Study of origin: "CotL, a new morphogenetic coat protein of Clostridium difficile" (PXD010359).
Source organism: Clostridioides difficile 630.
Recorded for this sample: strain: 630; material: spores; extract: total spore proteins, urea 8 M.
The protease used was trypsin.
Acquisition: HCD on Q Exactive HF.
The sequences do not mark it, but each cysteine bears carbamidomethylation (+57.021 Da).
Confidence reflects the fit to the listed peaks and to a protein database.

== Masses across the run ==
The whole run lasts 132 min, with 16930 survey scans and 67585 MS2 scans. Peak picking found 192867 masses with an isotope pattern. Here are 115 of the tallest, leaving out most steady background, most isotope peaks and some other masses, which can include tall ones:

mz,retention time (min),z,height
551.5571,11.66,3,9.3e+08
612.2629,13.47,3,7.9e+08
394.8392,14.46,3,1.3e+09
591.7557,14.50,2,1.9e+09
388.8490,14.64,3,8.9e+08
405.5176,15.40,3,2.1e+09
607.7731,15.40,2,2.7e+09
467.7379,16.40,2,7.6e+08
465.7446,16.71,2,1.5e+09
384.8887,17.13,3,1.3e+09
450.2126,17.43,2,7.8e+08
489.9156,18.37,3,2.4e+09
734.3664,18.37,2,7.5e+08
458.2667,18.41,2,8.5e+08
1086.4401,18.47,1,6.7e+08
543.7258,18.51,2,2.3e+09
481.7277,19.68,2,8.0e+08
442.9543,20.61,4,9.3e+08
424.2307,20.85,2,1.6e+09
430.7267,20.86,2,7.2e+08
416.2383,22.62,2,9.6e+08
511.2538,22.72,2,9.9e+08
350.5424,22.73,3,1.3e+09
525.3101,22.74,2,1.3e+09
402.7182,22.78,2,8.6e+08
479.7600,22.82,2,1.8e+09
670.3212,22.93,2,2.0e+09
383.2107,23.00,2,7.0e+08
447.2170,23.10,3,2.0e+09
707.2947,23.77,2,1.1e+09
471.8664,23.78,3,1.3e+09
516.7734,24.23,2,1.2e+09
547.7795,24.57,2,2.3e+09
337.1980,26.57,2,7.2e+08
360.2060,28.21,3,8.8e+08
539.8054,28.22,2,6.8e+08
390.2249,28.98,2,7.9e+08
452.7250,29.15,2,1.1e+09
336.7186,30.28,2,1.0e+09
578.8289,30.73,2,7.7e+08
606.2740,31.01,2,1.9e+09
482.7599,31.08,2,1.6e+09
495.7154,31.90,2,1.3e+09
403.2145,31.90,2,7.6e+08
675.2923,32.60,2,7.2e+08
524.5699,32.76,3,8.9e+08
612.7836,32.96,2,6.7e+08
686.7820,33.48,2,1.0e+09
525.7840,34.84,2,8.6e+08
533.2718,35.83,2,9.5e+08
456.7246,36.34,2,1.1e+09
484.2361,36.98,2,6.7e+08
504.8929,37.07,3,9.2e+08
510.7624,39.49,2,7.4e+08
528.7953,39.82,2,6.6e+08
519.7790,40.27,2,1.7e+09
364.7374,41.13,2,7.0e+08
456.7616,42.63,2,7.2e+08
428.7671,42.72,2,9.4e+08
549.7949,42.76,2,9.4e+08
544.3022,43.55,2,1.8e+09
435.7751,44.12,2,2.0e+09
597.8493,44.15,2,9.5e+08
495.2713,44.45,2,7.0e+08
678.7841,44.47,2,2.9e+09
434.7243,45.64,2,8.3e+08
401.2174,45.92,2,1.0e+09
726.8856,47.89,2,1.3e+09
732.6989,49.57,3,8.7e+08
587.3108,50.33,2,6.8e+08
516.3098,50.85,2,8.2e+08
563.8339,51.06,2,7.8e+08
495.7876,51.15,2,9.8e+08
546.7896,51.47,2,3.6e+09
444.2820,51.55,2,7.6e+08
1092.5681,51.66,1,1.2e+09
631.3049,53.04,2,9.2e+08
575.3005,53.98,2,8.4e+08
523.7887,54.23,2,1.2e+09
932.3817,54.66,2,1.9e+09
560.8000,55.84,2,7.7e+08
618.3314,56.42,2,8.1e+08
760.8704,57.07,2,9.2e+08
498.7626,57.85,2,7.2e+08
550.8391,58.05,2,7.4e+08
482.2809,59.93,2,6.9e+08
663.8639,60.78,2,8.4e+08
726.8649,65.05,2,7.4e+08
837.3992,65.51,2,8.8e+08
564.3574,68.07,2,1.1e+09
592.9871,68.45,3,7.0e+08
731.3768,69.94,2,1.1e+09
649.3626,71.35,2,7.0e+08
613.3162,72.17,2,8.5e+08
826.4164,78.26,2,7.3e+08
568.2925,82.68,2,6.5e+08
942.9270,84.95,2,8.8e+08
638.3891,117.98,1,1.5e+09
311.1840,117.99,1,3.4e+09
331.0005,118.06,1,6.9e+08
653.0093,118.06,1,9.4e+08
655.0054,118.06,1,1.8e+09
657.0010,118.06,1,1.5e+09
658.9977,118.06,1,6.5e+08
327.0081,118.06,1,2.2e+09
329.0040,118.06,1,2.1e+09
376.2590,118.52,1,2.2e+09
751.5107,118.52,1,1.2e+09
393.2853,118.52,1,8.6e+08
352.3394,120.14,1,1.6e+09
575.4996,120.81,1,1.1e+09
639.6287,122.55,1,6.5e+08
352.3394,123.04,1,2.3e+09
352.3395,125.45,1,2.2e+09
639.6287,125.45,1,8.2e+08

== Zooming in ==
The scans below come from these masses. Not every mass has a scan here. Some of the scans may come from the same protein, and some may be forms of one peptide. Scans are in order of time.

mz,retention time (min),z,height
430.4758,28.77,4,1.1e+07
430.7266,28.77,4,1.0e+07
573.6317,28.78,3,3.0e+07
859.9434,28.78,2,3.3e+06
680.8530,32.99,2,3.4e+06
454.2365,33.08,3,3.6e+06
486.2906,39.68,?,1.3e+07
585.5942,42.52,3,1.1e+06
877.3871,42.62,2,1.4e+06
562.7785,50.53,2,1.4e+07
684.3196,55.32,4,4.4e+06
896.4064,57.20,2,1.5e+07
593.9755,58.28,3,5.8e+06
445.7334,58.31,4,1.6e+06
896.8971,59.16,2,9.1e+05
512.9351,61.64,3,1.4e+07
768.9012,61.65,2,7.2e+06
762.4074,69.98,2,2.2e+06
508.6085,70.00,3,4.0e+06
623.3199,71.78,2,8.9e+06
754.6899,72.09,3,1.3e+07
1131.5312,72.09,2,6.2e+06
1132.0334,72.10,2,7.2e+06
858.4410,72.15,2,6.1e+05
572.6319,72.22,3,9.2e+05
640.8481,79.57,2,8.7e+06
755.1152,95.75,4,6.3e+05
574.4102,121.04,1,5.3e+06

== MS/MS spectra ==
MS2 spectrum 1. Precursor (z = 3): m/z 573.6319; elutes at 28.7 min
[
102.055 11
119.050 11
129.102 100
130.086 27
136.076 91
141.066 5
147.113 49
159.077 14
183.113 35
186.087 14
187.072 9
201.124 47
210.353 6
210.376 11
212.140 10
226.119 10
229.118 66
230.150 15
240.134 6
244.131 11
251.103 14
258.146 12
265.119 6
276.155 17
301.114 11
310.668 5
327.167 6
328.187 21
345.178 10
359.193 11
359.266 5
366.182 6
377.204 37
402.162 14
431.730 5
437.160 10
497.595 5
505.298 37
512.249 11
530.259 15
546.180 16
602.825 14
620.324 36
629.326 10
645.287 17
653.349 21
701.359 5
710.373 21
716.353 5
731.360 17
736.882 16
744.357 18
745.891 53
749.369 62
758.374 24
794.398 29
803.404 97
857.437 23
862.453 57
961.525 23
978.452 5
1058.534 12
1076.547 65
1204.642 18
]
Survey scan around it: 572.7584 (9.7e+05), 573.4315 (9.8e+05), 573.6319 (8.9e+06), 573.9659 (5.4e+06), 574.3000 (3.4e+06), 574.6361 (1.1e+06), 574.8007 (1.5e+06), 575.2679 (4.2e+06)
Assigned peaks: {"imm(E)": 102.055, "y1-H2O": 129.102, "y1-NH3": 130.086, "y1": 147.113, "int(DA-CO)": 159.077, "int(AN)": 186.087, "int(DA)": 187.072, "a2": 201.124, "int(TK-H2O)": 212.140, "b2": 229.118, "int(TK)": 230.150, "int(KD)": 244.131, "y2-H2O": 258.146, "y2": 276.155, "int(DAN)": 301.114, "y5++": 310.668, "int(TKD-H2O)": 327.167, "int(DVL)": 328.187, "int(TKD)": 345.178, "y3-H2O": 359.193, "y6-H2O++": 366.182, "y3": 377.204, "int(DANT)": 402.162, "y7++": 431.730, "y13+++": 497.595, "y4": 505.298, "y9-NH3++": 530.259, "y10++": 602.825, "y5": 620.324, "y11++": 653.349, "y12-H2O++": 701.359, "y12++": 710.373, "y6-H2O": 731.360, "y13-H2O++": 736.882, "y13++": 745.891, "y6": 749.369, "b7": 758.374, "y14-H2O++": 794.398, "y14++": 803.404, "b8": 857.437, "y7": 862.453, "y8": 961.525, "y9-H2O": 1058.534, "y9": 1076.547, "y10": 1204.642}
Best candidate: IDANTKDVLEDKTEK
Conf.: 0.99
Alternative assignments: none in contention

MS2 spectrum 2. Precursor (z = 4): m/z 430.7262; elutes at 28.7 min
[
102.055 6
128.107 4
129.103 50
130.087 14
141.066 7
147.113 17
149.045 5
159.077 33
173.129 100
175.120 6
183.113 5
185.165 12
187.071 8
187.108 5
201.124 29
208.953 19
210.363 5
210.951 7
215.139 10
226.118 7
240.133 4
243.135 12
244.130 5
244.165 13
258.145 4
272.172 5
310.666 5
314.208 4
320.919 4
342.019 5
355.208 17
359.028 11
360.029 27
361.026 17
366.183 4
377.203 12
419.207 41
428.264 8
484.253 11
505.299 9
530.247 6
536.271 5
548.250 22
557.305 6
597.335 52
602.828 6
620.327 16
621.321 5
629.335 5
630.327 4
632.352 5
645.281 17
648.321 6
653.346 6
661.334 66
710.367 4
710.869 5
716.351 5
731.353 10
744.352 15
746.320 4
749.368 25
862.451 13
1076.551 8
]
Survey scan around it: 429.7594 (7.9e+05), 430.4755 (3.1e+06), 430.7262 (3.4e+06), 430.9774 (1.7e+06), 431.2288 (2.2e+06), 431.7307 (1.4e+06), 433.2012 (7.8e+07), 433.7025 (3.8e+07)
Assigned peaks: {"imm(E)": 102.055, "y1-H2O": 129.103, "y1-NH3": 130.087, "y1": 147.113, "a2": 201.124, "y2-H2O": 258.145, "y5++": 310.666, "y6-H2O++": 366.183, "y3": 377.203, "y4": 505.299, "y10++": 602.828, "y5": 620.327, "y11++": 653.346, "y12++": 710.367, "y12++ M+1": 710.869, "y6-H2O": 731.353, "y6": 749.368, "y7": 862.451, "y9": 1076.551}
Best candidate: IDANTKDVLEDKTEK picked at isotope +1
Conf.: 0.99
Alternative assignments: none in contention

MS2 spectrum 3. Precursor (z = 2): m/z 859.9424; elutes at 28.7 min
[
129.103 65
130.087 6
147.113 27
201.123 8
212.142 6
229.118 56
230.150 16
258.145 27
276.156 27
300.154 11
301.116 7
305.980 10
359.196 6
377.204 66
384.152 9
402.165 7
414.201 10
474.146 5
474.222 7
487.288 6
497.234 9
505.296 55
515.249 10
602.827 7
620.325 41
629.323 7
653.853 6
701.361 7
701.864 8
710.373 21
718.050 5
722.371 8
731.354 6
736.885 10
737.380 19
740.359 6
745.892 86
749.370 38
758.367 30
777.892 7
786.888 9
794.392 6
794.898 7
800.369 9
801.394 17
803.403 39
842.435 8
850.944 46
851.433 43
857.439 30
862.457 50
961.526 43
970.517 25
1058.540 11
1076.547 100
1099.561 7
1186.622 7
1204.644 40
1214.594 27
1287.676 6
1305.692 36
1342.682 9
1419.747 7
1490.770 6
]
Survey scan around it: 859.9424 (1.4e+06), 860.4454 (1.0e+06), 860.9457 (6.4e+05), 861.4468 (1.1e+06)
Same neutral mass as scan 1, at another charge and at about the same time. Recurring here: scan 1's y7, y8, y9, y10, y10++, y12++, y13++ and y14++.
Assigned peaks: {"y1-H2O": 129.103, "y1-NH3": 130.087, "y1": 147.113, "a2": 201.123, "int(TK-H2O)": 212.142, "b2": 229.118, "int(TK)": 230.150, "y2-H2O": 258.145, "y2": 276.156, "b3": 300.154, "int(DAN)": 301.116, "y3-H2O": 359.196, "y3": 377.204, "int(DANT)": 402.165, "b4": 414.201, "int(EDKT)": 474.222, "y4-H2O": 487.288, "b5-H2O": 497.234, "y4": 505.296, "b5": 515.249, "y10++": 602.827, "y5": 620.325, "y12-H2O++": 701.361, "y12-NH3++": 701.864, "y12++": 710.373, "b13++": 722.371, "y6-H2O": 731.354, "y13-H2O++": 736.885, "y13-NH3++": 737.380, "b7-H2O": 740.359, "y13++": 745.892, "y6": 749.370, "b7": 758.367, "b14-H2O++": 777.892, "b14++": 786.888, "y14-H2O++": 794.392, "y14-NH3++": 794.898, "y14++": 803.403, "precursor-H2O++": 850.944, "precursor-NH3++": 851.433, "b8": 857.439, "y7": 862.457, "y8": 961.526, "b9": 970.517, "y9-H2O": 1058.540, "y9": 1076.547, "b10": 1099.561, "y10-H2O": 1186.622, "y10": 1204.644, "b11": 1214.594, "y11-H2O": 1287.676, "y11": 1305.692, "b12": 1342.682, "y12": 1419.747, "y13": 1490.770}
Best candidate: IDANTKDVLEDKTEK
Conf.: 0.99
Alternative assignments: none in contention

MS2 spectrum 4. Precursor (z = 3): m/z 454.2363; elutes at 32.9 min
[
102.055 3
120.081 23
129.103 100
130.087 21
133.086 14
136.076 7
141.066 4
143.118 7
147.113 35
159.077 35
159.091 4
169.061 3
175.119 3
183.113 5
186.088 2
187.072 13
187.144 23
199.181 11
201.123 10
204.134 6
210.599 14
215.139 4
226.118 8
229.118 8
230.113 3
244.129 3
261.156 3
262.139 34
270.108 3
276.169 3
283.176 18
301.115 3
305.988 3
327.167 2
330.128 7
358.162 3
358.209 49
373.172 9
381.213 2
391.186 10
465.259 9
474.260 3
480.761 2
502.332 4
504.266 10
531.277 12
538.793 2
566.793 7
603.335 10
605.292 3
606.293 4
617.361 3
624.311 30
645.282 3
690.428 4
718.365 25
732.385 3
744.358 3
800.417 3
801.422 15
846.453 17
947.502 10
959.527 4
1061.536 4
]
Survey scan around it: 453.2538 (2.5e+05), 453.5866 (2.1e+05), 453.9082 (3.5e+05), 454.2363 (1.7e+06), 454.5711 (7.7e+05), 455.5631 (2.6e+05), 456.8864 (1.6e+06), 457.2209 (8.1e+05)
Against scan 3, this peptide measures about 358.18 Da lighter. Shared peaks include scan 3's b2 and y1. Shifted by that mass: scan 3's y5 to 262.139 (y2 here), y6 to 391.186 (y3 here), y7 to 504.266 (y4 here), y8 to 603.335 (y5 here), y9 to 718.365 (y6 here).
Assigned peaks: {"imm(E)": 102.055, "y1-H2O": 129.103, "y1-NH3": 130.087, "y1": 147.113, "a2": 201.123, "b2": 229.118, "y2-H2O": 244.129, "y2": 262.139, "int(DAN)": 301.115, "int(LED)": 358.162, "y3-H2O": 373.172, "y3": 391.186, "y8-H2O++": 465.259, "y8++": 474.260, "y4": 504.266, "y9++": 531.277, "y10++": 566.793, "y5": 603.335, "y11++": 624.311, "y6": 718.365, "y7": 846.453, "y8": 947.502, "y9": 1061.536}
Best candidate: IDANTKDVLEDK
Conf.: 0.99
Alternative assignments: none in contention

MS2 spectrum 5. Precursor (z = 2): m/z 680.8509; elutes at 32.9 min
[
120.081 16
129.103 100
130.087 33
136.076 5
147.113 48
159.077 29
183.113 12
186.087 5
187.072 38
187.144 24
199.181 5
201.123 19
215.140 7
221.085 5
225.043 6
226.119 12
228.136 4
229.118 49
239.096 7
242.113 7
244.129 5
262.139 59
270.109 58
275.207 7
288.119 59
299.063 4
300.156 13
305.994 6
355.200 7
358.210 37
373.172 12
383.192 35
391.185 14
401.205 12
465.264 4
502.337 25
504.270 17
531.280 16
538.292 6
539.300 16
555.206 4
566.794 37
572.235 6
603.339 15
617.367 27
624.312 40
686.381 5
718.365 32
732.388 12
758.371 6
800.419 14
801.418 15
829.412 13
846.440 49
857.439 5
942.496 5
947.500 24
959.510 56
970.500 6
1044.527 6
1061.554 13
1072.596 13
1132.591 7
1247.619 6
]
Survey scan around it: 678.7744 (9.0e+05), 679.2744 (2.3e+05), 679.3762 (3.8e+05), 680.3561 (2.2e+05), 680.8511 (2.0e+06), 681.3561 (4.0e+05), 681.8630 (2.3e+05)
The same neutral mass as scan 4, at another charge and at about the same time. The peaks in common include scan 4's y4, y5, y6, y8, y9, y9++, y10++ and y11++.
Assigned peaks: {"y1-H2O": 129.103, "y1-NH3": 130.087, "y1": 147.113, "a2": 201.123, "b2": 229.118, "y2-H2O": 244.129, "y2": 262.139, "b3": 300.156, "y3-H2O": 373.172, "y3": 391.185, "y4": 504.270, "y9++": 531.280, "y10++": 566.794, "y5": 603.339, "y11++": 624.312, "y6": 718.365, "b7": 758.371, "b8": 857.439, "y8": 947.500, "y9-NH3": 1044.527, "y9": 1061.554, "y10": 1132.591, "y11": 1247.619}
Best candidate: IDANTKDVLEDK
Conf.: 0.99
Alternative assignments: none in contention

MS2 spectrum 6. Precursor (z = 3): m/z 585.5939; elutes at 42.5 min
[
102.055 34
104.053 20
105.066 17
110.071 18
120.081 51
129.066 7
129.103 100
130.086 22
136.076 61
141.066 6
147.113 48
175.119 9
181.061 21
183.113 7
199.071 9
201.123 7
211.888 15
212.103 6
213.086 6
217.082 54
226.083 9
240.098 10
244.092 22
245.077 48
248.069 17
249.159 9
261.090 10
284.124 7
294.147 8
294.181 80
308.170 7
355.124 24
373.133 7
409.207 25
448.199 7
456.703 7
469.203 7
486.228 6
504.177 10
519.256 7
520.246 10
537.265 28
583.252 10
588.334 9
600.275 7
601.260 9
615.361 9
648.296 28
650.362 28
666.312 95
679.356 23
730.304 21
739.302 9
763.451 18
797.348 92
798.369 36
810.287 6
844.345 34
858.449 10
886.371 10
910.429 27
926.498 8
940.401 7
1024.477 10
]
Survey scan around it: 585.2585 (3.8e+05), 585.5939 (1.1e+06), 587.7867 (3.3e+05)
Assigned peaks: {"imm(E)": 102.055, "imm(M)": 104.053, "imm(F)": 120.081, "y1-H2O": 129.103, "y1-NH3": 130.086, "y1": 147.113, "a2": 217.082, "int(NE-H2O)": 226.083, "int(NE)": 244.092, "b2": 245.077, "int(ME)": 261.090, "y2": 294.181, "int(EQD-H2O)": 355.124, "int(EQD)": 373.133, "y3": 409.207, "b4-H2O": 469.203, "int(EKNN)": 486.228, "int(MEQD)": 504.177, "y4-H2O": 519.256, "y4-NH3": 520.246, "y4": 537.265, "b5-H2O": 583.252, "b5": 601.260, "y5-H2O": 648.296, "y5": 666.312, "b6": 730.304, "y6": 797.348, "b7": 844.345, "y7": 910.429, "b8-NH3": 940.401, "y8": 1024.477}
Best candidate: DEKNNENLMEQDFK picked at isotope +1
Conf.: 0.99
Alternative assignments: none in contention

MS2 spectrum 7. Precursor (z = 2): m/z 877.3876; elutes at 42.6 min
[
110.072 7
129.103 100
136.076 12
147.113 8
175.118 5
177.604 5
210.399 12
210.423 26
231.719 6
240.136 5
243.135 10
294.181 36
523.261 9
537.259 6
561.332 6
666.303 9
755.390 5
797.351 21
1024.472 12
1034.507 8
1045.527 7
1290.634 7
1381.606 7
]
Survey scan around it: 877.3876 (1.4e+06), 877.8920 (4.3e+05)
Assigned peaks: {"y1-H2O": 129.103, "y1": 147.113, "y2": 294.181, "y4": 537.259, "y5": 666.303, "y6": 797.351, "y8": 1024.472, "y11": 1381.606}
Best candidate: DEKNNENLMEQDFK
Conf.: 0.99
Alternative assignments: none in contention

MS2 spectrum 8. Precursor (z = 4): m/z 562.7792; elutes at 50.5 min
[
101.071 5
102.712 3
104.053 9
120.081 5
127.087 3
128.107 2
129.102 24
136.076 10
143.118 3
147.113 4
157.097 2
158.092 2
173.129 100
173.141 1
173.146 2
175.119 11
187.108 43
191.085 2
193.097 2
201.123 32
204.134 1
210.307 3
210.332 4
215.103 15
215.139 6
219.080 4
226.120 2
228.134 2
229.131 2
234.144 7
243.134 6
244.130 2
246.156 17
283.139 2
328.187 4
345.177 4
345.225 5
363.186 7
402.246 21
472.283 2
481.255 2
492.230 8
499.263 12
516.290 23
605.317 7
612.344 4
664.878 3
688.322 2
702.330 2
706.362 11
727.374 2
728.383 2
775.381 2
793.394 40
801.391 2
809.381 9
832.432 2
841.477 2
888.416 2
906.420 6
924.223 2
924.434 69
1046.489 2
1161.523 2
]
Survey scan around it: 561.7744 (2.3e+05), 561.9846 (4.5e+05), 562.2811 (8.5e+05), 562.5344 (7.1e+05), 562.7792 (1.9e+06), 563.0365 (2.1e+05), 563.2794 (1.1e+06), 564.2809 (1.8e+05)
Assigned peaks: {"y1-NH3": 158.092, "y1": 175.119, "a2": 187.108, "b2": 215.103, "int(GVA)": 228.134, "y2-NH3": 229.131, "y2": 246.156, "b3": 328.187, "int(DKT)": 345.177, "y3": 345.225, "y4": 402.246, "y5-NH3": 499.263, "y5": 516.290, "y6-NH3": 612.344, "y7-NH3": 727.374, "y7-NH3 M+1": 728.383, "b14++": 809.381}
Best candidate: DVLEDKTEKLDSEDLNGVAR picked at isotope +2
Conf.: 0.70
Alternative assignments: DVLEDKTEKLDSEDLN(deam)GVAR picked at isotope +1 (0.20)

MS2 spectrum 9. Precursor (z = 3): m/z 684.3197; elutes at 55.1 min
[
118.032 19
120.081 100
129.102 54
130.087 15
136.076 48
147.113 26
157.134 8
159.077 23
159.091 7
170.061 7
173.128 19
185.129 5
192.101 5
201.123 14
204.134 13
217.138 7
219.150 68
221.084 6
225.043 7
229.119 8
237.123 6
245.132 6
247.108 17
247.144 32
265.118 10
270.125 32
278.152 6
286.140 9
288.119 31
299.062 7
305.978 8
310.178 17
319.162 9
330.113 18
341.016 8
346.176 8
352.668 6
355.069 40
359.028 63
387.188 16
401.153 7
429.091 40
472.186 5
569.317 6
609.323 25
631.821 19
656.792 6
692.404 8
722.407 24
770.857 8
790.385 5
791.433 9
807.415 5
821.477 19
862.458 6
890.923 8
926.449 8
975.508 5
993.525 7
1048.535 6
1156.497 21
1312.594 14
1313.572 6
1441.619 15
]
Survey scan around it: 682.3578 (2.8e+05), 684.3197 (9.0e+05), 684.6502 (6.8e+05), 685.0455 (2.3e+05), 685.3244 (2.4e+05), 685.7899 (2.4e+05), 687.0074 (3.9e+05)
Assigned peaks: {"imm(F)": 120.081, "y1-H2O": 129.102, "y1-NH3": 130.087, "imm(Y)": 136.076, "y1": 147.113, "a2": 219.150, "b2": 247.144, "y2": 278.152, "int(VEG)": 286.140, "int(TVEG)": 387.188, "y4": 569.317, "y11++": 656.792, "y13++": 770.857, "y7": 926.449, "y9": 1156.497, "y11": 1312.594, "y12": 1441.619}
Best candidate: FVYTVEGVDDNNEYKMK
Conf.: 0.99
Alternative assignments: none in contention

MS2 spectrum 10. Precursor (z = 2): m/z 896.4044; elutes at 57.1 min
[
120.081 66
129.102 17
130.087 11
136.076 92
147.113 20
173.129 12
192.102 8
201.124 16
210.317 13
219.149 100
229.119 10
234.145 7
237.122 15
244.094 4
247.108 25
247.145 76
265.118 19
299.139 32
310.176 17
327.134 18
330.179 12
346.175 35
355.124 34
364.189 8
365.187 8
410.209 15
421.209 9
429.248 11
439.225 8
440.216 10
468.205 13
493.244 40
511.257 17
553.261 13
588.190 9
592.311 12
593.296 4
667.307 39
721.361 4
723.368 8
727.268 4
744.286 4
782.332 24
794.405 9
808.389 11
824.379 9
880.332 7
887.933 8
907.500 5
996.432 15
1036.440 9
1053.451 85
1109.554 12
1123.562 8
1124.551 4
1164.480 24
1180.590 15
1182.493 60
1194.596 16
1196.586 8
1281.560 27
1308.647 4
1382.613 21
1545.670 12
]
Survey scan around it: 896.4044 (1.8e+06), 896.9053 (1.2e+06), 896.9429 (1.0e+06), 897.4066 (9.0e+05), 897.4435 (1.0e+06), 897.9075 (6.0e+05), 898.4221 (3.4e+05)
Against scan 9, the neutral mass is about 259.14 Da lighter. Recurring here: that scan's b2 and y1. Moved by the same mass: scan 9's y4 to 310.176 (y2 here), y7 to 667.307 (y5 here), y11 to 1053.451 (y9 here), y12 to 1182.493 (y10 here).
Assigned peaks: {"imm(F)": 120.081, "y1-H2O": 129.102, "y1-NH3": 130.087, "imm(Y)": 136.076, "y1": 147.113, "int(TV-CO)": 173.129, "int(TV)": 201.124, "a2": 219.149, "int(VE)": 229.119, "int(YT-CO)": 237.122, "int(NE)": 244.094, "int(YT-H2O)": 247.108, "b2": 247.145, "int(YT)": 265.118, "y2": 310.176, "int(VYT-H2O)": 346.175, "int(VYT)": 364.189, "b3": 410.209, "y3-H2O": 421.209, "y3": 439.225, "b4-H2O": 493.244, "b4": 511.257, "y4": 553.261, "b5-H2O": 592.311, "y5": 667.307, "b6-H2O": 721.361, "y6": 782.332, "y7-NH3": 880.332, "y8": 996.432, "y9": 1053.451, "y10-H2O": 1164.480, "y10": 1182.493, "y11": 1281.560, "y12": 1382.613, "y13": 1545.670}
Best candidate: FVYTVEGVDDNNEYK
Conf.: 0.99
Alternative assignments: none in contention
Likely interfering peptide: QGADLQASTISQMEVSK [z=2] - y2 234.145, y5 593.296, y7 808.389, y10 1109.554, y11 1180.590, y12 1308.647

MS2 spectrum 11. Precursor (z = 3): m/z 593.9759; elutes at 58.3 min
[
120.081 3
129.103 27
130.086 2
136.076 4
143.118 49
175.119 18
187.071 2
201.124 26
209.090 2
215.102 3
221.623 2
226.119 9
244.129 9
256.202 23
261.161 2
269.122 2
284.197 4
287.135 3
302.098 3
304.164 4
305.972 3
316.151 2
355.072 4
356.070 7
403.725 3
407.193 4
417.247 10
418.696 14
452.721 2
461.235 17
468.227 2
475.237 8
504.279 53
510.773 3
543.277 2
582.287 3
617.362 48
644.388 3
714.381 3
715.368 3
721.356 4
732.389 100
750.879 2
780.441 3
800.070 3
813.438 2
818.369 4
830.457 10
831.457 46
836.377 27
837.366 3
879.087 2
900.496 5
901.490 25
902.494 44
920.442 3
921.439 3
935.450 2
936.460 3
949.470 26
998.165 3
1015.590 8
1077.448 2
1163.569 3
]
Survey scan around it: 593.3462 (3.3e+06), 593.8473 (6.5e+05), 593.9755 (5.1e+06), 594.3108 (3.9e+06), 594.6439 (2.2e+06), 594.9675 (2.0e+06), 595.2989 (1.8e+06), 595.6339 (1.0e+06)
Assigned peaks: {"imm(Y)": 136.076, "y1": 175.119, "int(DA)": 187.071, "int(LS)": 201.124, "int(VD)": 215.102, "b2-H2O": 226.119, "b2": 244.129, "y2-NH3": 287.135, "int(DAD)": 302.098, "y2": 304.164, "int(DLS)": 316.151, "b3": 407.193, "y3": 417.247, "b7++": 418.696, "b8++": 475.237, "y4": 504.279, "b10++": 582.287, "y5": 617.362, "y6-H2O": 714.381, "y6-NH3": 715.368, "b6": 721.356, "y6": 732.389, "y7-H2O": 813.438, "b7-H2O": 818.369, "y7": 831.457, "b7": 836.377, "b8": 949.470, "b10": 1163.569}
Best candidate: DKYKDADIVDLSLER
Conf.: 0.99
Alternative assignments: none in contention

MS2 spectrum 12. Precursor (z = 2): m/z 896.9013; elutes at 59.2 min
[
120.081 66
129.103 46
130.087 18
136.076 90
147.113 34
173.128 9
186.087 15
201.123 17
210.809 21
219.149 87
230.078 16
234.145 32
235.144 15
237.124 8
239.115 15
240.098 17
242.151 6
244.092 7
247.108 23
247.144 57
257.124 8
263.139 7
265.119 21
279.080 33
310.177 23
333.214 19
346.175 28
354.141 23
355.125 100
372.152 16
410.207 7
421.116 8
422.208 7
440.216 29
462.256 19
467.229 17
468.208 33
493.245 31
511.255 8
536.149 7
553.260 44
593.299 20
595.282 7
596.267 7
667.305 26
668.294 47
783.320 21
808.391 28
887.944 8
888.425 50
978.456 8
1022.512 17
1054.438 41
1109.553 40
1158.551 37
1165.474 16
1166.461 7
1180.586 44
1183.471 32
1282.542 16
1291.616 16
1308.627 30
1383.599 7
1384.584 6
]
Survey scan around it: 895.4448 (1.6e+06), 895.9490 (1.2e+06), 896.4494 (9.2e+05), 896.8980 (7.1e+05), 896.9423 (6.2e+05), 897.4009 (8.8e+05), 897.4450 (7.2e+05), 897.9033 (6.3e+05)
Against scan 10, the neutral mass is about 0.99 Da heavier. The peaks in common include scan 10's b2, b3, b4, y1, y2 and y4. Moved by the same mass: scan 10's y5 to 668.294, y6 to 783.320, y9 to 1054.438, y10 to 1183.471, y11 to 1282.542.
Assigned peaks: {"imm(F)": 120.081, "y1-H2O": 129.103, "y1-NH3": 130.087, "imm(Y)": 136.076, "y1": 147.113, "int(TV-CO)": 173.128, "int(TV)": 201.123, "a2": 219.149, "int(N(deam)N)": 230.078, "int(VY-CO)": 235.144, "int(YT-CO)": 237.124, "int(NE)": 244.092, "int(YT-H2O)": 247.108, "b2": 247.144, "int(VY)": 263.139, "int(YT)": 265.119, "y2": 310.177, "b3": 410.207, "b4-H2O": 493.245, "b4": 511.255, "y4": 553.260, "y5": 668.294, "y6": 783.320, "y9": 1054.438, "y10-H2O": 1165.474, "y10-NH3": 1166.461, "y10": 1183.471, "y11": 1282.542, "y12": 1383.599}
Best candidate: FVYTVEGVDDN(deam)NEYK
Conf.: 0.95
Alternative assignments: none in contention

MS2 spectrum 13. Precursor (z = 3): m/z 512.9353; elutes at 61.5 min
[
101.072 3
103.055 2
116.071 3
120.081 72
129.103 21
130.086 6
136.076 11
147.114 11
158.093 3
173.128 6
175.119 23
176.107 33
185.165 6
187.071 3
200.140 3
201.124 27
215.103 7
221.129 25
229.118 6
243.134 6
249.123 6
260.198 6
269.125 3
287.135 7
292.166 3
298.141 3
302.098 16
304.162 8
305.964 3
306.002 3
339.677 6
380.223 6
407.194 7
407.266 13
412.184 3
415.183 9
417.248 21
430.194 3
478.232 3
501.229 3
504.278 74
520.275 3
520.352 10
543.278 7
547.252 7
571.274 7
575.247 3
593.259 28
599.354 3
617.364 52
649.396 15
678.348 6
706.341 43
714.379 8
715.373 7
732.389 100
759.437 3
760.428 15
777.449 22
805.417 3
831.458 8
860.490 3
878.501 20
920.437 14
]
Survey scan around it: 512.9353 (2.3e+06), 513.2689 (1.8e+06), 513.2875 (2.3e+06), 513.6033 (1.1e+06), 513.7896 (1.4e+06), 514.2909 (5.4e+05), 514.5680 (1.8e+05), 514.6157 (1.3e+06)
Compared with scan 11, the neutral mass is about 243.12 Da lighter. Shared peaks include that scan's y1, y2, y3, y4, y5, y6 and y7. Shifted by that mass: scan 11's b6 to 478.232 (b4 here), b7 to 593.259 (b5 here), b8 to 706.341 (b6 here), b10 to 920.437 (b8 here).
Assigned peaks: {"imm(Y)": 136.076, "y1-NH3": 158.093, "int(LS-CO)": 173.128, "y1": 175.119, "int(DA)": 187.071, "int(LS)": 201.124, "int(VD)": 215.103, "int(DI)": 229.118, "int(LE)": 243.134, "y2-NH3": 287.135, "b2": 292.166, "int(DAD)": 302.098, "y2": 304.162, "b3": 407.194, "int(DADI)": 415.183, "y3": 417.248, "int(KDAD)": 430.194, "b4": 478.232, "y4": 504.278, "b5-H2O": 575.247, "b5": 593.259, "y5-H2O": 599.354, "y5": 617.364, "a6": 678.348, "b6": 706.341, "y6-H2O": 714.379, "y6": 732.389, "b7": 805.417, "y7": 831.458, "b8": 920.437}
Best candidate: YKDADIVDLSLER
Conf.: 0.98
Alternative assignments: none in contention
Likely interfering peptide: FTQEIFLK [z=2] - y1 147.114, b2 249.123, y2 260.198, y3 407.266, y4 520.352, y5 649.396, y6 777.449, y7 878.501

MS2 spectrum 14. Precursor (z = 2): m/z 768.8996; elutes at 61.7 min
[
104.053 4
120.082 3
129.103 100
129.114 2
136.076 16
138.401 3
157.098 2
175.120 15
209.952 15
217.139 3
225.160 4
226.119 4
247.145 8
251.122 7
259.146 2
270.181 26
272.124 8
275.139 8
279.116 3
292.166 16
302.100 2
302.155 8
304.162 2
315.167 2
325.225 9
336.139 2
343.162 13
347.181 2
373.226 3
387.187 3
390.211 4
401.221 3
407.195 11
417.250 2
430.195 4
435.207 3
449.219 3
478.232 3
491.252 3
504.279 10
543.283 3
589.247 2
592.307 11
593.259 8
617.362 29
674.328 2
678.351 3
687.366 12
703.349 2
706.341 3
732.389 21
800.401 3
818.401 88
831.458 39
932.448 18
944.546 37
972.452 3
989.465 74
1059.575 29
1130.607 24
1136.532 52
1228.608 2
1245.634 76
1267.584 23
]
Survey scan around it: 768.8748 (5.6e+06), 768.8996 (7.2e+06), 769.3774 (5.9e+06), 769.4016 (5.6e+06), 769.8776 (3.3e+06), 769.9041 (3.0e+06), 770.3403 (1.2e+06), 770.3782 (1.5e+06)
Same neutral mass as scan 13, at another charge and at about the same time. The peaks in common include that scan's b6, y1, y2, y3, y4, y5, y6 and y7.
Assigned peaks: {"imm(R)": 129.114, "imm(Y)": 136.076, "y1": 175.120, "b2-NH3": 275.139, "b2": 292.166, "int(DAD)": 302.100, "y2": 304.162, "int(KDA)": 315.167, "b3": 407.195, "y3": 417.250, "int(KDAD)": 430.195, "b4": 478.232, "y4": 504.279, "b5": 593.259, "y5": 617.362, "a6": 678.351, "y12++": 687.366, "b6": 706.341, "y6": 732.389, "y7": 831.458, "y8": 944.546, "y9": 1059.575, "y10": 1130.607, "y11-NH3": 1228.608, "y11": 1245.634}
Best candidate: YKDADIVDLSLER
Conf.: 0.99
Alternative assignments: none in contention
Likely interfering peptide: VGIMFGNPETTTGGR [z=2] - b2 157.098, b3 270.181, y4 390.211, b4 401.221, y6 592.307, y8 818.401, y9 932.448, y10 989.465, y11 1136.532, y12 1267.584

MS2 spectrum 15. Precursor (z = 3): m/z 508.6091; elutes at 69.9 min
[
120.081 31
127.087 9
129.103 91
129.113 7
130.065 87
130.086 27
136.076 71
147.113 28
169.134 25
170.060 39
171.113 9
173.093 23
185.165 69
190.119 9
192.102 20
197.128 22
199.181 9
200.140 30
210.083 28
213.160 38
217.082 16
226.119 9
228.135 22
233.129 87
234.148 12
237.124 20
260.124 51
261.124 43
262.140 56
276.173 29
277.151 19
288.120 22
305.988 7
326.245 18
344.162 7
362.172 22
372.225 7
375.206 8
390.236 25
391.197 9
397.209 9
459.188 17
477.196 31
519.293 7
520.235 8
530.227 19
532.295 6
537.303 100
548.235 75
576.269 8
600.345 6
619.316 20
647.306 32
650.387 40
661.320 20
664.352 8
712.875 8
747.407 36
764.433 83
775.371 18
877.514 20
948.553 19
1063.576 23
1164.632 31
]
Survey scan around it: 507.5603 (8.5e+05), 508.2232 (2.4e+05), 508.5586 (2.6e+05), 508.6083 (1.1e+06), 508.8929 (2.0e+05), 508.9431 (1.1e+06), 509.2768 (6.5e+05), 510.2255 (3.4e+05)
Assigned peaks: {"imm(F)": 120.081, "y1-H2O": 129.103, "y1-NH3": 130.086, "imm(Y)": 136.076, "y1": 147.113, "a2": 169.134, "b2": 197.128, "y2": 262.140, "int(TDA)": 288.120, "int(PYT-H2O)": 344.162, "int(PYT)": 362.172, "y3-H2O": 372.225, "int(NIF)": 375.206, "y3": 390.236, "int(FKD)": 391.197, "int(PYTD)": 477.196, "y4-H2O": 519.293, "y9++": 532.295, "y4": 537.303, "int(PYTDA)": 548.235, "b5": 576.269, "b6": 647.306, "y5": 650.387, "int(PYTDAI)": 661.320, "y11++": 664.352, "y12++": 712.875, "y6-NH3": 747.407, "y6": 764.433, "y7": 877.514, "y8": 948.553, "y9": 1063.576, "y10": 1164.632}
Best candidate: VPYTDAINIFKDK
Conf.: 0.99
Alternative assignments: none in contention

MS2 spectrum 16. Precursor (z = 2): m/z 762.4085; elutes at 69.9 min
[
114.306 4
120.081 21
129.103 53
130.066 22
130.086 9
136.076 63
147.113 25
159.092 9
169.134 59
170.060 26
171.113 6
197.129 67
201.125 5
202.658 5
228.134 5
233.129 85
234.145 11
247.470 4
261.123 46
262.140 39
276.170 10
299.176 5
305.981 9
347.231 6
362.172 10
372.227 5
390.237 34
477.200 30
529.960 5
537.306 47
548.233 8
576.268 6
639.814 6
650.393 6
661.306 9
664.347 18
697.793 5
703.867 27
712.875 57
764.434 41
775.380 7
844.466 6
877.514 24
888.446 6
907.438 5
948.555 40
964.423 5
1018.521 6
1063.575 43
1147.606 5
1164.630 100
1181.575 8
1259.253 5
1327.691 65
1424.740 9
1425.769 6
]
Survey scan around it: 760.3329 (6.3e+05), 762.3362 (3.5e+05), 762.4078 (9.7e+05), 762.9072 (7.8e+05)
Same neutral mass as scan 15, in a different charge state and at about the same time. Shared peaks include scan 15's y5, y6, y7, y8, y9, y10, y11++ and y12++.
Assigned peaks: {"imm(F)": 120.081, "y1-H2O": 129.103, "y1-NH3": 130.086, "imm(Y)": 136.076, "y1": 147.113, "a2": 169.134, "b2": 197.129, "int(IN)": 228.134, "int(PY-CO)": 233.129, "int(PY)": 261.123, "y2": 262.140, "int(FK)": 276.170, "int(PYT)": 362.172, "y3-H2O": 372.227, "y3": 390.237, "int(PYTD)": 477.200, "y4": 537.306, "int(PYTDA)": 548.233, "b5": 576.268, "y5": 650.393, "y11++": 664.347, "y12-H2O++": 703.867, "y12++": 712.875, "y6": 764.434, "y7": 877.514, "y8": 948.555, "y9": 1063.575, "y10-NH3": 1147.606, "y10": 1164.630, "y11": 1327.691, "y12": 1424.740}
Best candidate: VPYTDAINIFKDK
Conf.: 0.99
Alternative assignments: none in contention

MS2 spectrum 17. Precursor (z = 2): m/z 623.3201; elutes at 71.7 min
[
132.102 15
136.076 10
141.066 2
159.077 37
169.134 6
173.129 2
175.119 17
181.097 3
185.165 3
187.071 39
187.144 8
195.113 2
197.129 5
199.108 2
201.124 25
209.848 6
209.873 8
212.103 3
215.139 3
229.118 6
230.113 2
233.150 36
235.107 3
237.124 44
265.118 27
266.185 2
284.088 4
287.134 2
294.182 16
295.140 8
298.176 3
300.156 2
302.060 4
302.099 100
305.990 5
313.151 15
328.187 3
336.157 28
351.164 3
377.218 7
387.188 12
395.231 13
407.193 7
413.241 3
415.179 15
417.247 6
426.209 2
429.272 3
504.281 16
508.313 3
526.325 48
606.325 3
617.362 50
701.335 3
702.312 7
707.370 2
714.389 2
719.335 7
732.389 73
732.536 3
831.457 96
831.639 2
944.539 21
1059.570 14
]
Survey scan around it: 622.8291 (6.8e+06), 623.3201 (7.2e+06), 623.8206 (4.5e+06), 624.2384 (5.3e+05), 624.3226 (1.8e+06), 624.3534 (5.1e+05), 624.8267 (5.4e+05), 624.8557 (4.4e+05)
Against scan 13, this peptide measures about 291.16 Da lighter. Recurring here: scan 13's y1, y3, y4, y5, y6 and y7. Shifted by that mass: scan 13's b4 to 187.071 (b2 here), b5 to 302.099 (b3 here), b6 to 415.179 (b4 here).
Assigned peaks: {"a2": 159.077, "int(LS-CO)": 173.129, "y1": 175.119, "b2": 187.071, "int(LS)": 201.124, "int(DI)": 229.118, "b3-H2O": 284.088, "y2-NH3": 287.134, "int(ADI)": 300.156, "b3": 302.099, "int(DIV)": 328.187, "a4": 387.188, "b4": 415.179, "y3": 417.247, "y4": 504.281, "y5": 617.362, "y6": 732.389, "y7": 831.457, "y8": 944.539, "y9": 1059.570}
Best candidate: DADIVDLSLER
Conf.: 0.99
Alternative assignments: none in contention
Likely interfering peptide: TYAAPTNPPVTI [z=2] - y1 132.102, y2 233.150, b2 265.118, b3 336.157, b4 407.193, y4 429.272, y5 526.325, b7 719.335

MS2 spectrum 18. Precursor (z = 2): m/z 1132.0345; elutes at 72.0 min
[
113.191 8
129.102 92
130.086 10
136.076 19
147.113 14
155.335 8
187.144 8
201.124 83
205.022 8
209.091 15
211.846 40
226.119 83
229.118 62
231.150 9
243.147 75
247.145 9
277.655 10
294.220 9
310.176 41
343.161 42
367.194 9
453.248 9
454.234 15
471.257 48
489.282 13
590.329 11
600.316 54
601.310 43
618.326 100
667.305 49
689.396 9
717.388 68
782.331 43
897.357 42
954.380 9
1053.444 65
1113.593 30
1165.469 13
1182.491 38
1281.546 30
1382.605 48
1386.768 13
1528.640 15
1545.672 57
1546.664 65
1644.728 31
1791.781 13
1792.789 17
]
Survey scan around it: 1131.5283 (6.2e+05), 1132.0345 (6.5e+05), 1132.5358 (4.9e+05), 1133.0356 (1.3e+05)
Assigned peaks: {"y1-H2O": 129.102, "y1-NH3": 130.086, "imm(Y)": 136.076, "y1": 147.113, "a2": 201.124, "b2": 229.118, "int(NK)": 243.147, "int(FV)": 247.145, "y2": 310.176, "b3": 343.161, "b4-H2O": 453.248, "b4-NH3": 454.234, "b4": 471.257, "int(NKFV)": 489.282, "a5": 590.329, "b5-H2O": 600.316, "b5": 618.326, "y5": 667.305, "a6": 689.396, "b6": 717.388, "y6": 782.331, "y7": 897.357, "y9": 1053.444, "y10-NH3": 1165.469, "y10": 1182.491, "y12": 1382.605, "y13-NH3": 1528.640, "y13": 1545.672, "y13 M+1": 1546.664, "y14": 1644.728}
Best candidate: DLNKFVYTVEGVDDNNEYK picked at isotope +1
Conf.: 0.99
Alternative assignments: none in contention

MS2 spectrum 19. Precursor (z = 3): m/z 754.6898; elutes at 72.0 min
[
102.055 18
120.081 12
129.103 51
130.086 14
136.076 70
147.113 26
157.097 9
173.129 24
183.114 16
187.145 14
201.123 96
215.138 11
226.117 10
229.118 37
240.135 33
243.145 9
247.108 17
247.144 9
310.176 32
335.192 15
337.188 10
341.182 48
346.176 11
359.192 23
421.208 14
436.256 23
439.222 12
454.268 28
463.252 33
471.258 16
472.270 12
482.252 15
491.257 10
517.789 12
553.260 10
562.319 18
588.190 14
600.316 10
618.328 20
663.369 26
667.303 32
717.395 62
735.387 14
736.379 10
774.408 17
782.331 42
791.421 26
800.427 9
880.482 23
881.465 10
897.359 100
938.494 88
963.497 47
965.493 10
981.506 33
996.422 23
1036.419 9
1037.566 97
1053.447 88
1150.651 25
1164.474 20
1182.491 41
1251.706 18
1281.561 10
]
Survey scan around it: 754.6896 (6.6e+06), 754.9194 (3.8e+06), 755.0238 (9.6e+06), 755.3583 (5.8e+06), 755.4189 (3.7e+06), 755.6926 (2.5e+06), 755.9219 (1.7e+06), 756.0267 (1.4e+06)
Relative to scan 10, the neutral mass is about 470.25 Da heavier. Shared peaks include that scan's y3, y4, y5, y6, y8, y9, y10 and y11. Shifted by that mass: that scan's b2 to 717.395 (b6 here), b4 to 981.506 (b8 here).
Assigned peaks: {"imm(E)": 102.055, "imm(F)": 120.081, "y1-H2O": 129.103, "y1-NH3": 130.086, "imm(Y)": 136.076, "y1": 147.113, "int(GV)": 157.097, "a2": 201.123, "b2": 229.118, "int(NK)": 243.145, "int(FV)": 247.144, "y2": 310.176, "y3-H2O": 421.208, "y3": 439.222, "b4": 471.258, "b8-H2O++": 482.252, "b8++": 491.257, "y4": 553.260, "b5-H2O": 600.316, "b5": 618.328, "y5": 667.303, "b6": 717.395, "y6": 782.331, "y7": 897.359, "b8-H2O": 963.497, "b8": 981.506, "y8": 996.422, "y9-NH3": 1036.419, "y9": 1053.447, "y10-H2O": 1164.474, "y10": 1182.491, "y11": 1281.561}
Best candidate: DLNKFVYTVEGVDDNNEYK
Conf.: 0.99
Alternative assignments: none in contention
Likely interfering peptide: GTVTIVFQTVGASTK [z=2] - y3 335.192, b4 359.192, y5 463.252, y6 562.319, y7 663.369, y9 938.494, y10 1037.566, y11 1150.651

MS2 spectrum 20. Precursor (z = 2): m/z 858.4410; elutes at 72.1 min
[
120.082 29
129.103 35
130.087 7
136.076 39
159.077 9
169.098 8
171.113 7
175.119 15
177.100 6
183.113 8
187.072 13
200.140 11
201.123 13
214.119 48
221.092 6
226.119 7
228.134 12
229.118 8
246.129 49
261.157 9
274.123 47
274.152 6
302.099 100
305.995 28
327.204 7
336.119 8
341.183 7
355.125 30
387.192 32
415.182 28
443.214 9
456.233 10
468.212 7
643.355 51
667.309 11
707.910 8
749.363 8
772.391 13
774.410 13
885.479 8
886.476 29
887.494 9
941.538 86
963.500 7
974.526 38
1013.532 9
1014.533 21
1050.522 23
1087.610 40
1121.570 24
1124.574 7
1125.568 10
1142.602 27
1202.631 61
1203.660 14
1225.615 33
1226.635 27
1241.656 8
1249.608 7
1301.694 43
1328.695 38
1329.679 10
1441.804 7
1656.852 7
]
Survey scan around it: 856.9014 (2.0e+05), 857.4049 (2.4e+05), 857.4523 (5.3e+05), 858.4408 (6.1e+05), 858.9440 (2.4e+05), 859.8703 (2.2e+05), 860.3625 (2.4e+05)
Against scan 17, the neutral mass is about 470.24 Da heavier. Recurring here: that scan's b2, b3 and b4. Moved by the same mass: scan 17's y3 to 887.494 (y7 here), y4 to 974.526 (y8 here), y5 to 1087.610 (y9 here), y6 to 1202.631 (y10 here), y7 to 1301.694 (y11 here).
Assigned peaks: {"y1-H2O": 129.103, "y1-NH3": 130.087, "a2": 159.077, "b2": 187.072, "y2": 261.157, "b3": 302.099, "b4": 415.182, "int(DIVD)": 443.214, "y6": 774.410, "y7": 887.494, "y8": 974.526, "y9": 1087.610, "y10": 1202.631, "y11": 1301.694}
Best candidate: DADIVDLSLERDLNK
Conf.: 0.99
Alternative assignments: none in contention
Likely interfering peptide: CLISVQQLEPSGVGAR [z=2] - y1 175.119, b2 274.123, y7 643.355, y8 772.391, y9 885.479, y10 1013.532

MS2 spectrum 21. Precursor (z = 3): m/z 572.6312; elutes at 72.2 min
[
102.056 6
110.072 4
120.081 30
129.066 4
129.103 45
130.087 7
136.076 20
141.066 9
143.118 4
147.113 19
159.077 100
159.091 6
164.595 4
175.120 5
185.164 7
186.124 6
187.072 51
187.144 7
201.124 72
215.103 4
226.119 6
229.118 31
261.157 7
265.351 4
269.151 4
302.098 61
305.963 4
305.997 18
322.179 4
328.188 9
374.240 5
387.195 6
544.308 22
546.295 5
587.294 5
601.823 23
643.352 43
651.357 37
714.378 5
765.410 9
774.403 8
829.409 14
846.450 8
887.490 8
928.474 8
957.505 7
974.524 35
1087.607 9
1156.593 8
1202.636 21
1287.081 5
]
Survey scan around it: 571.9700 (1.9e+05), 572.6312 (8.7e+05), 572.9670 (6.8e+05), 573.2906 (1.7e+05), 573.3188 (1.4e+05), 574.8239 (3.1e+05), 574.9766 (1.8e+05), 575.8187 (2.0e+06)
Same neutral mass as scan 20, at another charge and at about the same time. Recurring here: scan 20's b2, b3, y2, y6, y7, y8, y9 and y10.
Assigned peaks: {"imm(E)": 102.056, "y1-H2O": 129.103, "y1-NH3": 130.087, "y1": 147.113, "a2": 159.077, "b2": 187.072, "int(LS)": 201.124, "int(VD)": 215.103, "int(DI)": 229.118, "y2": 261.157, "b3": 302.098, "int(DIV)": 328.188, "y3": 374.240, "y9++": 544.308, "y10++": 601.823, "y11++": 651.357, "y13++": 765.410, "y6": 774.403, "y7": 887.490, "y8-NH3": 957.505, "y8": 974.524, "y9": 1087.607, "y10": 1202.636}
Best candidate: DADIVDLSLERDLNK
Conf.: 0.99
Alternative assignments: none in contention

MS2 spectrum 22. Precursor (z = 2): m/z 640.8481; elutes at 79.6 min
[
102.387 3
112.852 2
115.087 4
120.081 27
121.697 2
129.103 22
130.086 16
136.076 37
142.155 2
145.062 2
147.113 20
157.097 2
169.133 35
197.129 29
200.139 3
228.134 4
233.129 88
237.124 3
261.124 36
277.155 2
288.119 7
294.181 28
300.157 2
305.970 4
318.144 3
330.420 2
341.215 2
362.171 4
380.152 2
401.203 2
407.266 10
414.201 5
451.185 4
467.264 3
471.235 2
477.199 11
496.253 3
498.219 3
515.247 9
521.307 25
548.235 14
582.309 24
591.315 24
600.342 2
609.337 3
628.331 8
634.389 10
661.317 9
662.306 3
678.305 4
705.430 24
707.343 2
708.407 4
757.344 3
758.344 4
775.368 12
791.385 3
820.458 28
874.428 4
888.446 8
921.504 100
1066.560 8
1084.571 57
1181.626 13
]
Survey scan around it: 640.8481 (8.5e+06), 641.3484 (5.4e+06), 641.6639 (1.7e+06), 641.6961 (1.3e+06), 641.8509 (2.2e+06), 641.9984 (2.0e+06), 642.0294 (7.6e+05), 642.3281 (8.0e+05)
Compared with scan 16, this peptide measures about 243.12 Da lighter. Recurring here: scan 16's b2 and y1. Shifted by that mass: that scan's y4 to 294.181 (y2 here), y5 to 407.266 (y3 here), y6 to 521.307 (y4 here), y7 to 634.389 (y5 here), y8 to 705.430 (y6 here).
Assigned peaks: {"imm(F)": 120.081, "y1-H2O": 129.103, "y1-NH3": 130.086, "imm(Y)": 136.076, "y1": 147.113, "a2": 169.133, "b2": 197.129, "int(IN-CO)": 200.139, "int(IN)": 228.134, "int(PY-CO)": 233.129, "int(PY)": 261.124, "y2-NH3": 277.155, "int(TDA)": 288.119, "y2": 294.181, "int(DAI)": 300.157, "int(PYT)": 362.171, "int(TDAI)": 401.203, "y3": 407.266, "int(DAIN)": 414.201, "int(YTDA)": 451.185, "int(PYTD)": 477.199, "y4": 521.307, "int(PYTDA)": 548.235, "y10-H2O++": 582.309, "y10++": 591.315, "y5": 634.389, "int(PYTDAI)": 661.317, "y6": 705.430, "y7": 820.458, "b8": 874.428, "y8": 921.504, "y9-H2O": 1066.560, "y9": 1084.571, "y10": 1181.626}
Best candidate: VPYTDAINIFK
Conf.: 0.99
Alternative assignments: none in contention

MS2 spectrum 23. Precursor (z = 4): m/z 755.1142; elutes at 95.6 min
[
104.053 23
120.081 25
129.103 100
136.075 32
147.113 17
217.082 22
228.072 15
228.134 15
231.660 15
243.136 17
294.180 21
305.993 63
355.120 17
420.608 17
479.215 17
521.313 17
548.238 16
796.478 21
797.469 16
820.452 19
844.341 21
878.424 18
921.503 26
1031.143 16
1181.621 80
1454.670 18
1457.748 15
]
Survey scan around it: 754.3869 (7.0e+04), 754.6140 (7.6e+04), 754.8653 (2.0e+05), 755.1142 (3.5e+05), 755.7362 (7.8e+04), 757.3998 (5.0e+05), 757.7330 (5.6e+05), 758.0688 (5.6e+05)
Assigned peaks: {"imm(M)": 104.053, "imm(F)": 120.081, "y1-H2O": 129.103, "imm(Y)": 136.075, "y1": 147.113, "a2": 217.082, "int(NL)": 228.134, "y2": 294.180, "b8++": 479.215, "y4": 521.313, "int(PYTDA)": 548.238, "y7": 820.452, "b7": 844.341, "y8": 921.503, "y10": 1181.621}
Best candidate: DEKNNENLMEQDFKVPYTDAINIFK picked at isotope +2
Conf.: 0.75
Alternative assignments: DEKNNENLMEQ(deam)DFKVPYTDAINIFK picked at isotope +1 (0.10)

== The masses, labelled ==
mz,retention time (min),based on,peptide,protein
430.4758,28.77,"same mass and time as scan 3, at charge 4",IDANTKDVLEDKTEK,Peptidase propeptide and ypeb domain protein (Q186H8)
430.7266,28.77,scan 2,IDANTKDVLEDKTEK picked at isotope +1,Peptidase propeptide and ypeb domain protein (Q186H8)
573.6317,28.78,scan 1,IDANTKDVLEDKTEK,Peptidase propeptide and ypeb domain protein (Q186H8)
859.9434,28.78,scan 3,IDANTKDVLEDKTEK,Peptidase propeptide and ypeb domain protein (Q186H8)
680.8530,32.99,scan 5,IDANTKDVLEDK,Peptidase propeptide and ypeb domain protein (Q186H8)
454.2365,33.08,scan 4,IDANTKDVLEDK,Peptidase propeptide and ypeb domain protein (Q186H8)
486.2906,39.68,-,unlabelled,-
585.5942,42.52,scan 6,DEKNNENLMEQDFK picked at isotope +1,Peptidase propeptide and ypeb domain protein (Q186H8)
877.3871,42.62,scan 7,DEKNNENLMEQDFK,Peptidase propeptide and ypeb domain protein (Q186H8)
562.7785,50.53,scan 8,DVLEDKTEKLDSEDLNGVAR picked at isotope +2 (uncertain),Peptidase propeptide and ypeb domain protein (Q186H8)
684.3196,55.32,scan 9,FVYTVEGVDDNNEYKMK,Peptidase propeptide and ypeb domain protein (Q186H8)
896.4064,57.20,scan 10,FVYTVEGVDDNNEYK,Peptidase propeptide and ypeb domain protein (Q186H8)
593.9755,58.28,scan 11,DKYKDADIVDLSLER,Peptidase propeptide and ypeb domain protein (Q186H8)
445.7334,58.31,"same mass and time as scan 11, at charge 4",DKYKDADIVDLSLER,Peptidase propeptide and ypeb domain protein (Q186H8)
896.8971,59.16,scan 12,FVYTVEGVDDN(deam)NEYK,Peptidase propeptide and ypeb domain protein (Q186H8)
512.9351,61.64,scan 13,YKDADIVDLSLER,Peptidase propeptide and ypeb domain protein (Q186H8)
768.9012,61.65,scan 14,YKDADIVDLSLER,Peptidase propeptide and ypeb domain protein (Q186H8)
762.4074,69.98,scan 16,VPYTDAINIFKDK,Peptidase propeptide and ypeb domain protein (Q186H8)
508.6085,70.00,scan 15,VPYTDAINIFKDK,Peptidase propeptide and ypeb domain protein (Q186H8)
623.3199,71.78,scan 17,DADIVDLSLER,Peptidase propeptide and ypeb domain protein (Q186H8)
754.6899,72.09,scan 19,DLNKFVYTVEGVDDNNEYK,Peptidase propeptide and ypeb domain protein (Q186H8)
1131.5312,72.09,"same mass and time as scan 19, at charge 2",DLNKFVYTVEGVDDNNEYK,Peptidase propeptide and ypeb domain protein (Q186H8)
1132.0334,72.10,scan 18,DLNKFVYTVEGVDDNNEYK picked at isotope +1,Peptidase propeptide and ypeb domain protein (Q186H8)
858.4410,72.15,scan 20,DADIVDLSLERDLNK,Peptidase propeptide and ypeb domain protein (Q186H8)
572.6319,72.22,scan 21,DADIVDLSLERDLNK,Peptidase propeptide and ypeb domain protein (Q186H8)
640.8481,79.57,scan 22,VPYTDAINIFK,Peptidase propeptide and ypeb domain protein (Q186H8)
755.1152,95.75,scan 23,DEKNNENLMEQDFKVPYTDAINIFK picked at isotope +2 (uncertain),Peptidase propeptide and ypeb domain protein (Q186H8)
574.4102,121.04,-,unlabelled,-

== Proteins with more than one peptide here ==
- Scans 1, 2, 3, 4, 5, 6, 7, 8, 9, 10, 11, 12, 13, 14, 15, 16, 17, 18, 19, 20, 21, 22 and 23: 14 peptides of Peptidase propeptide and ypeb domain protein (CD630_16220, Q186H8). These scans cover residues 49-135 of its 205 residues.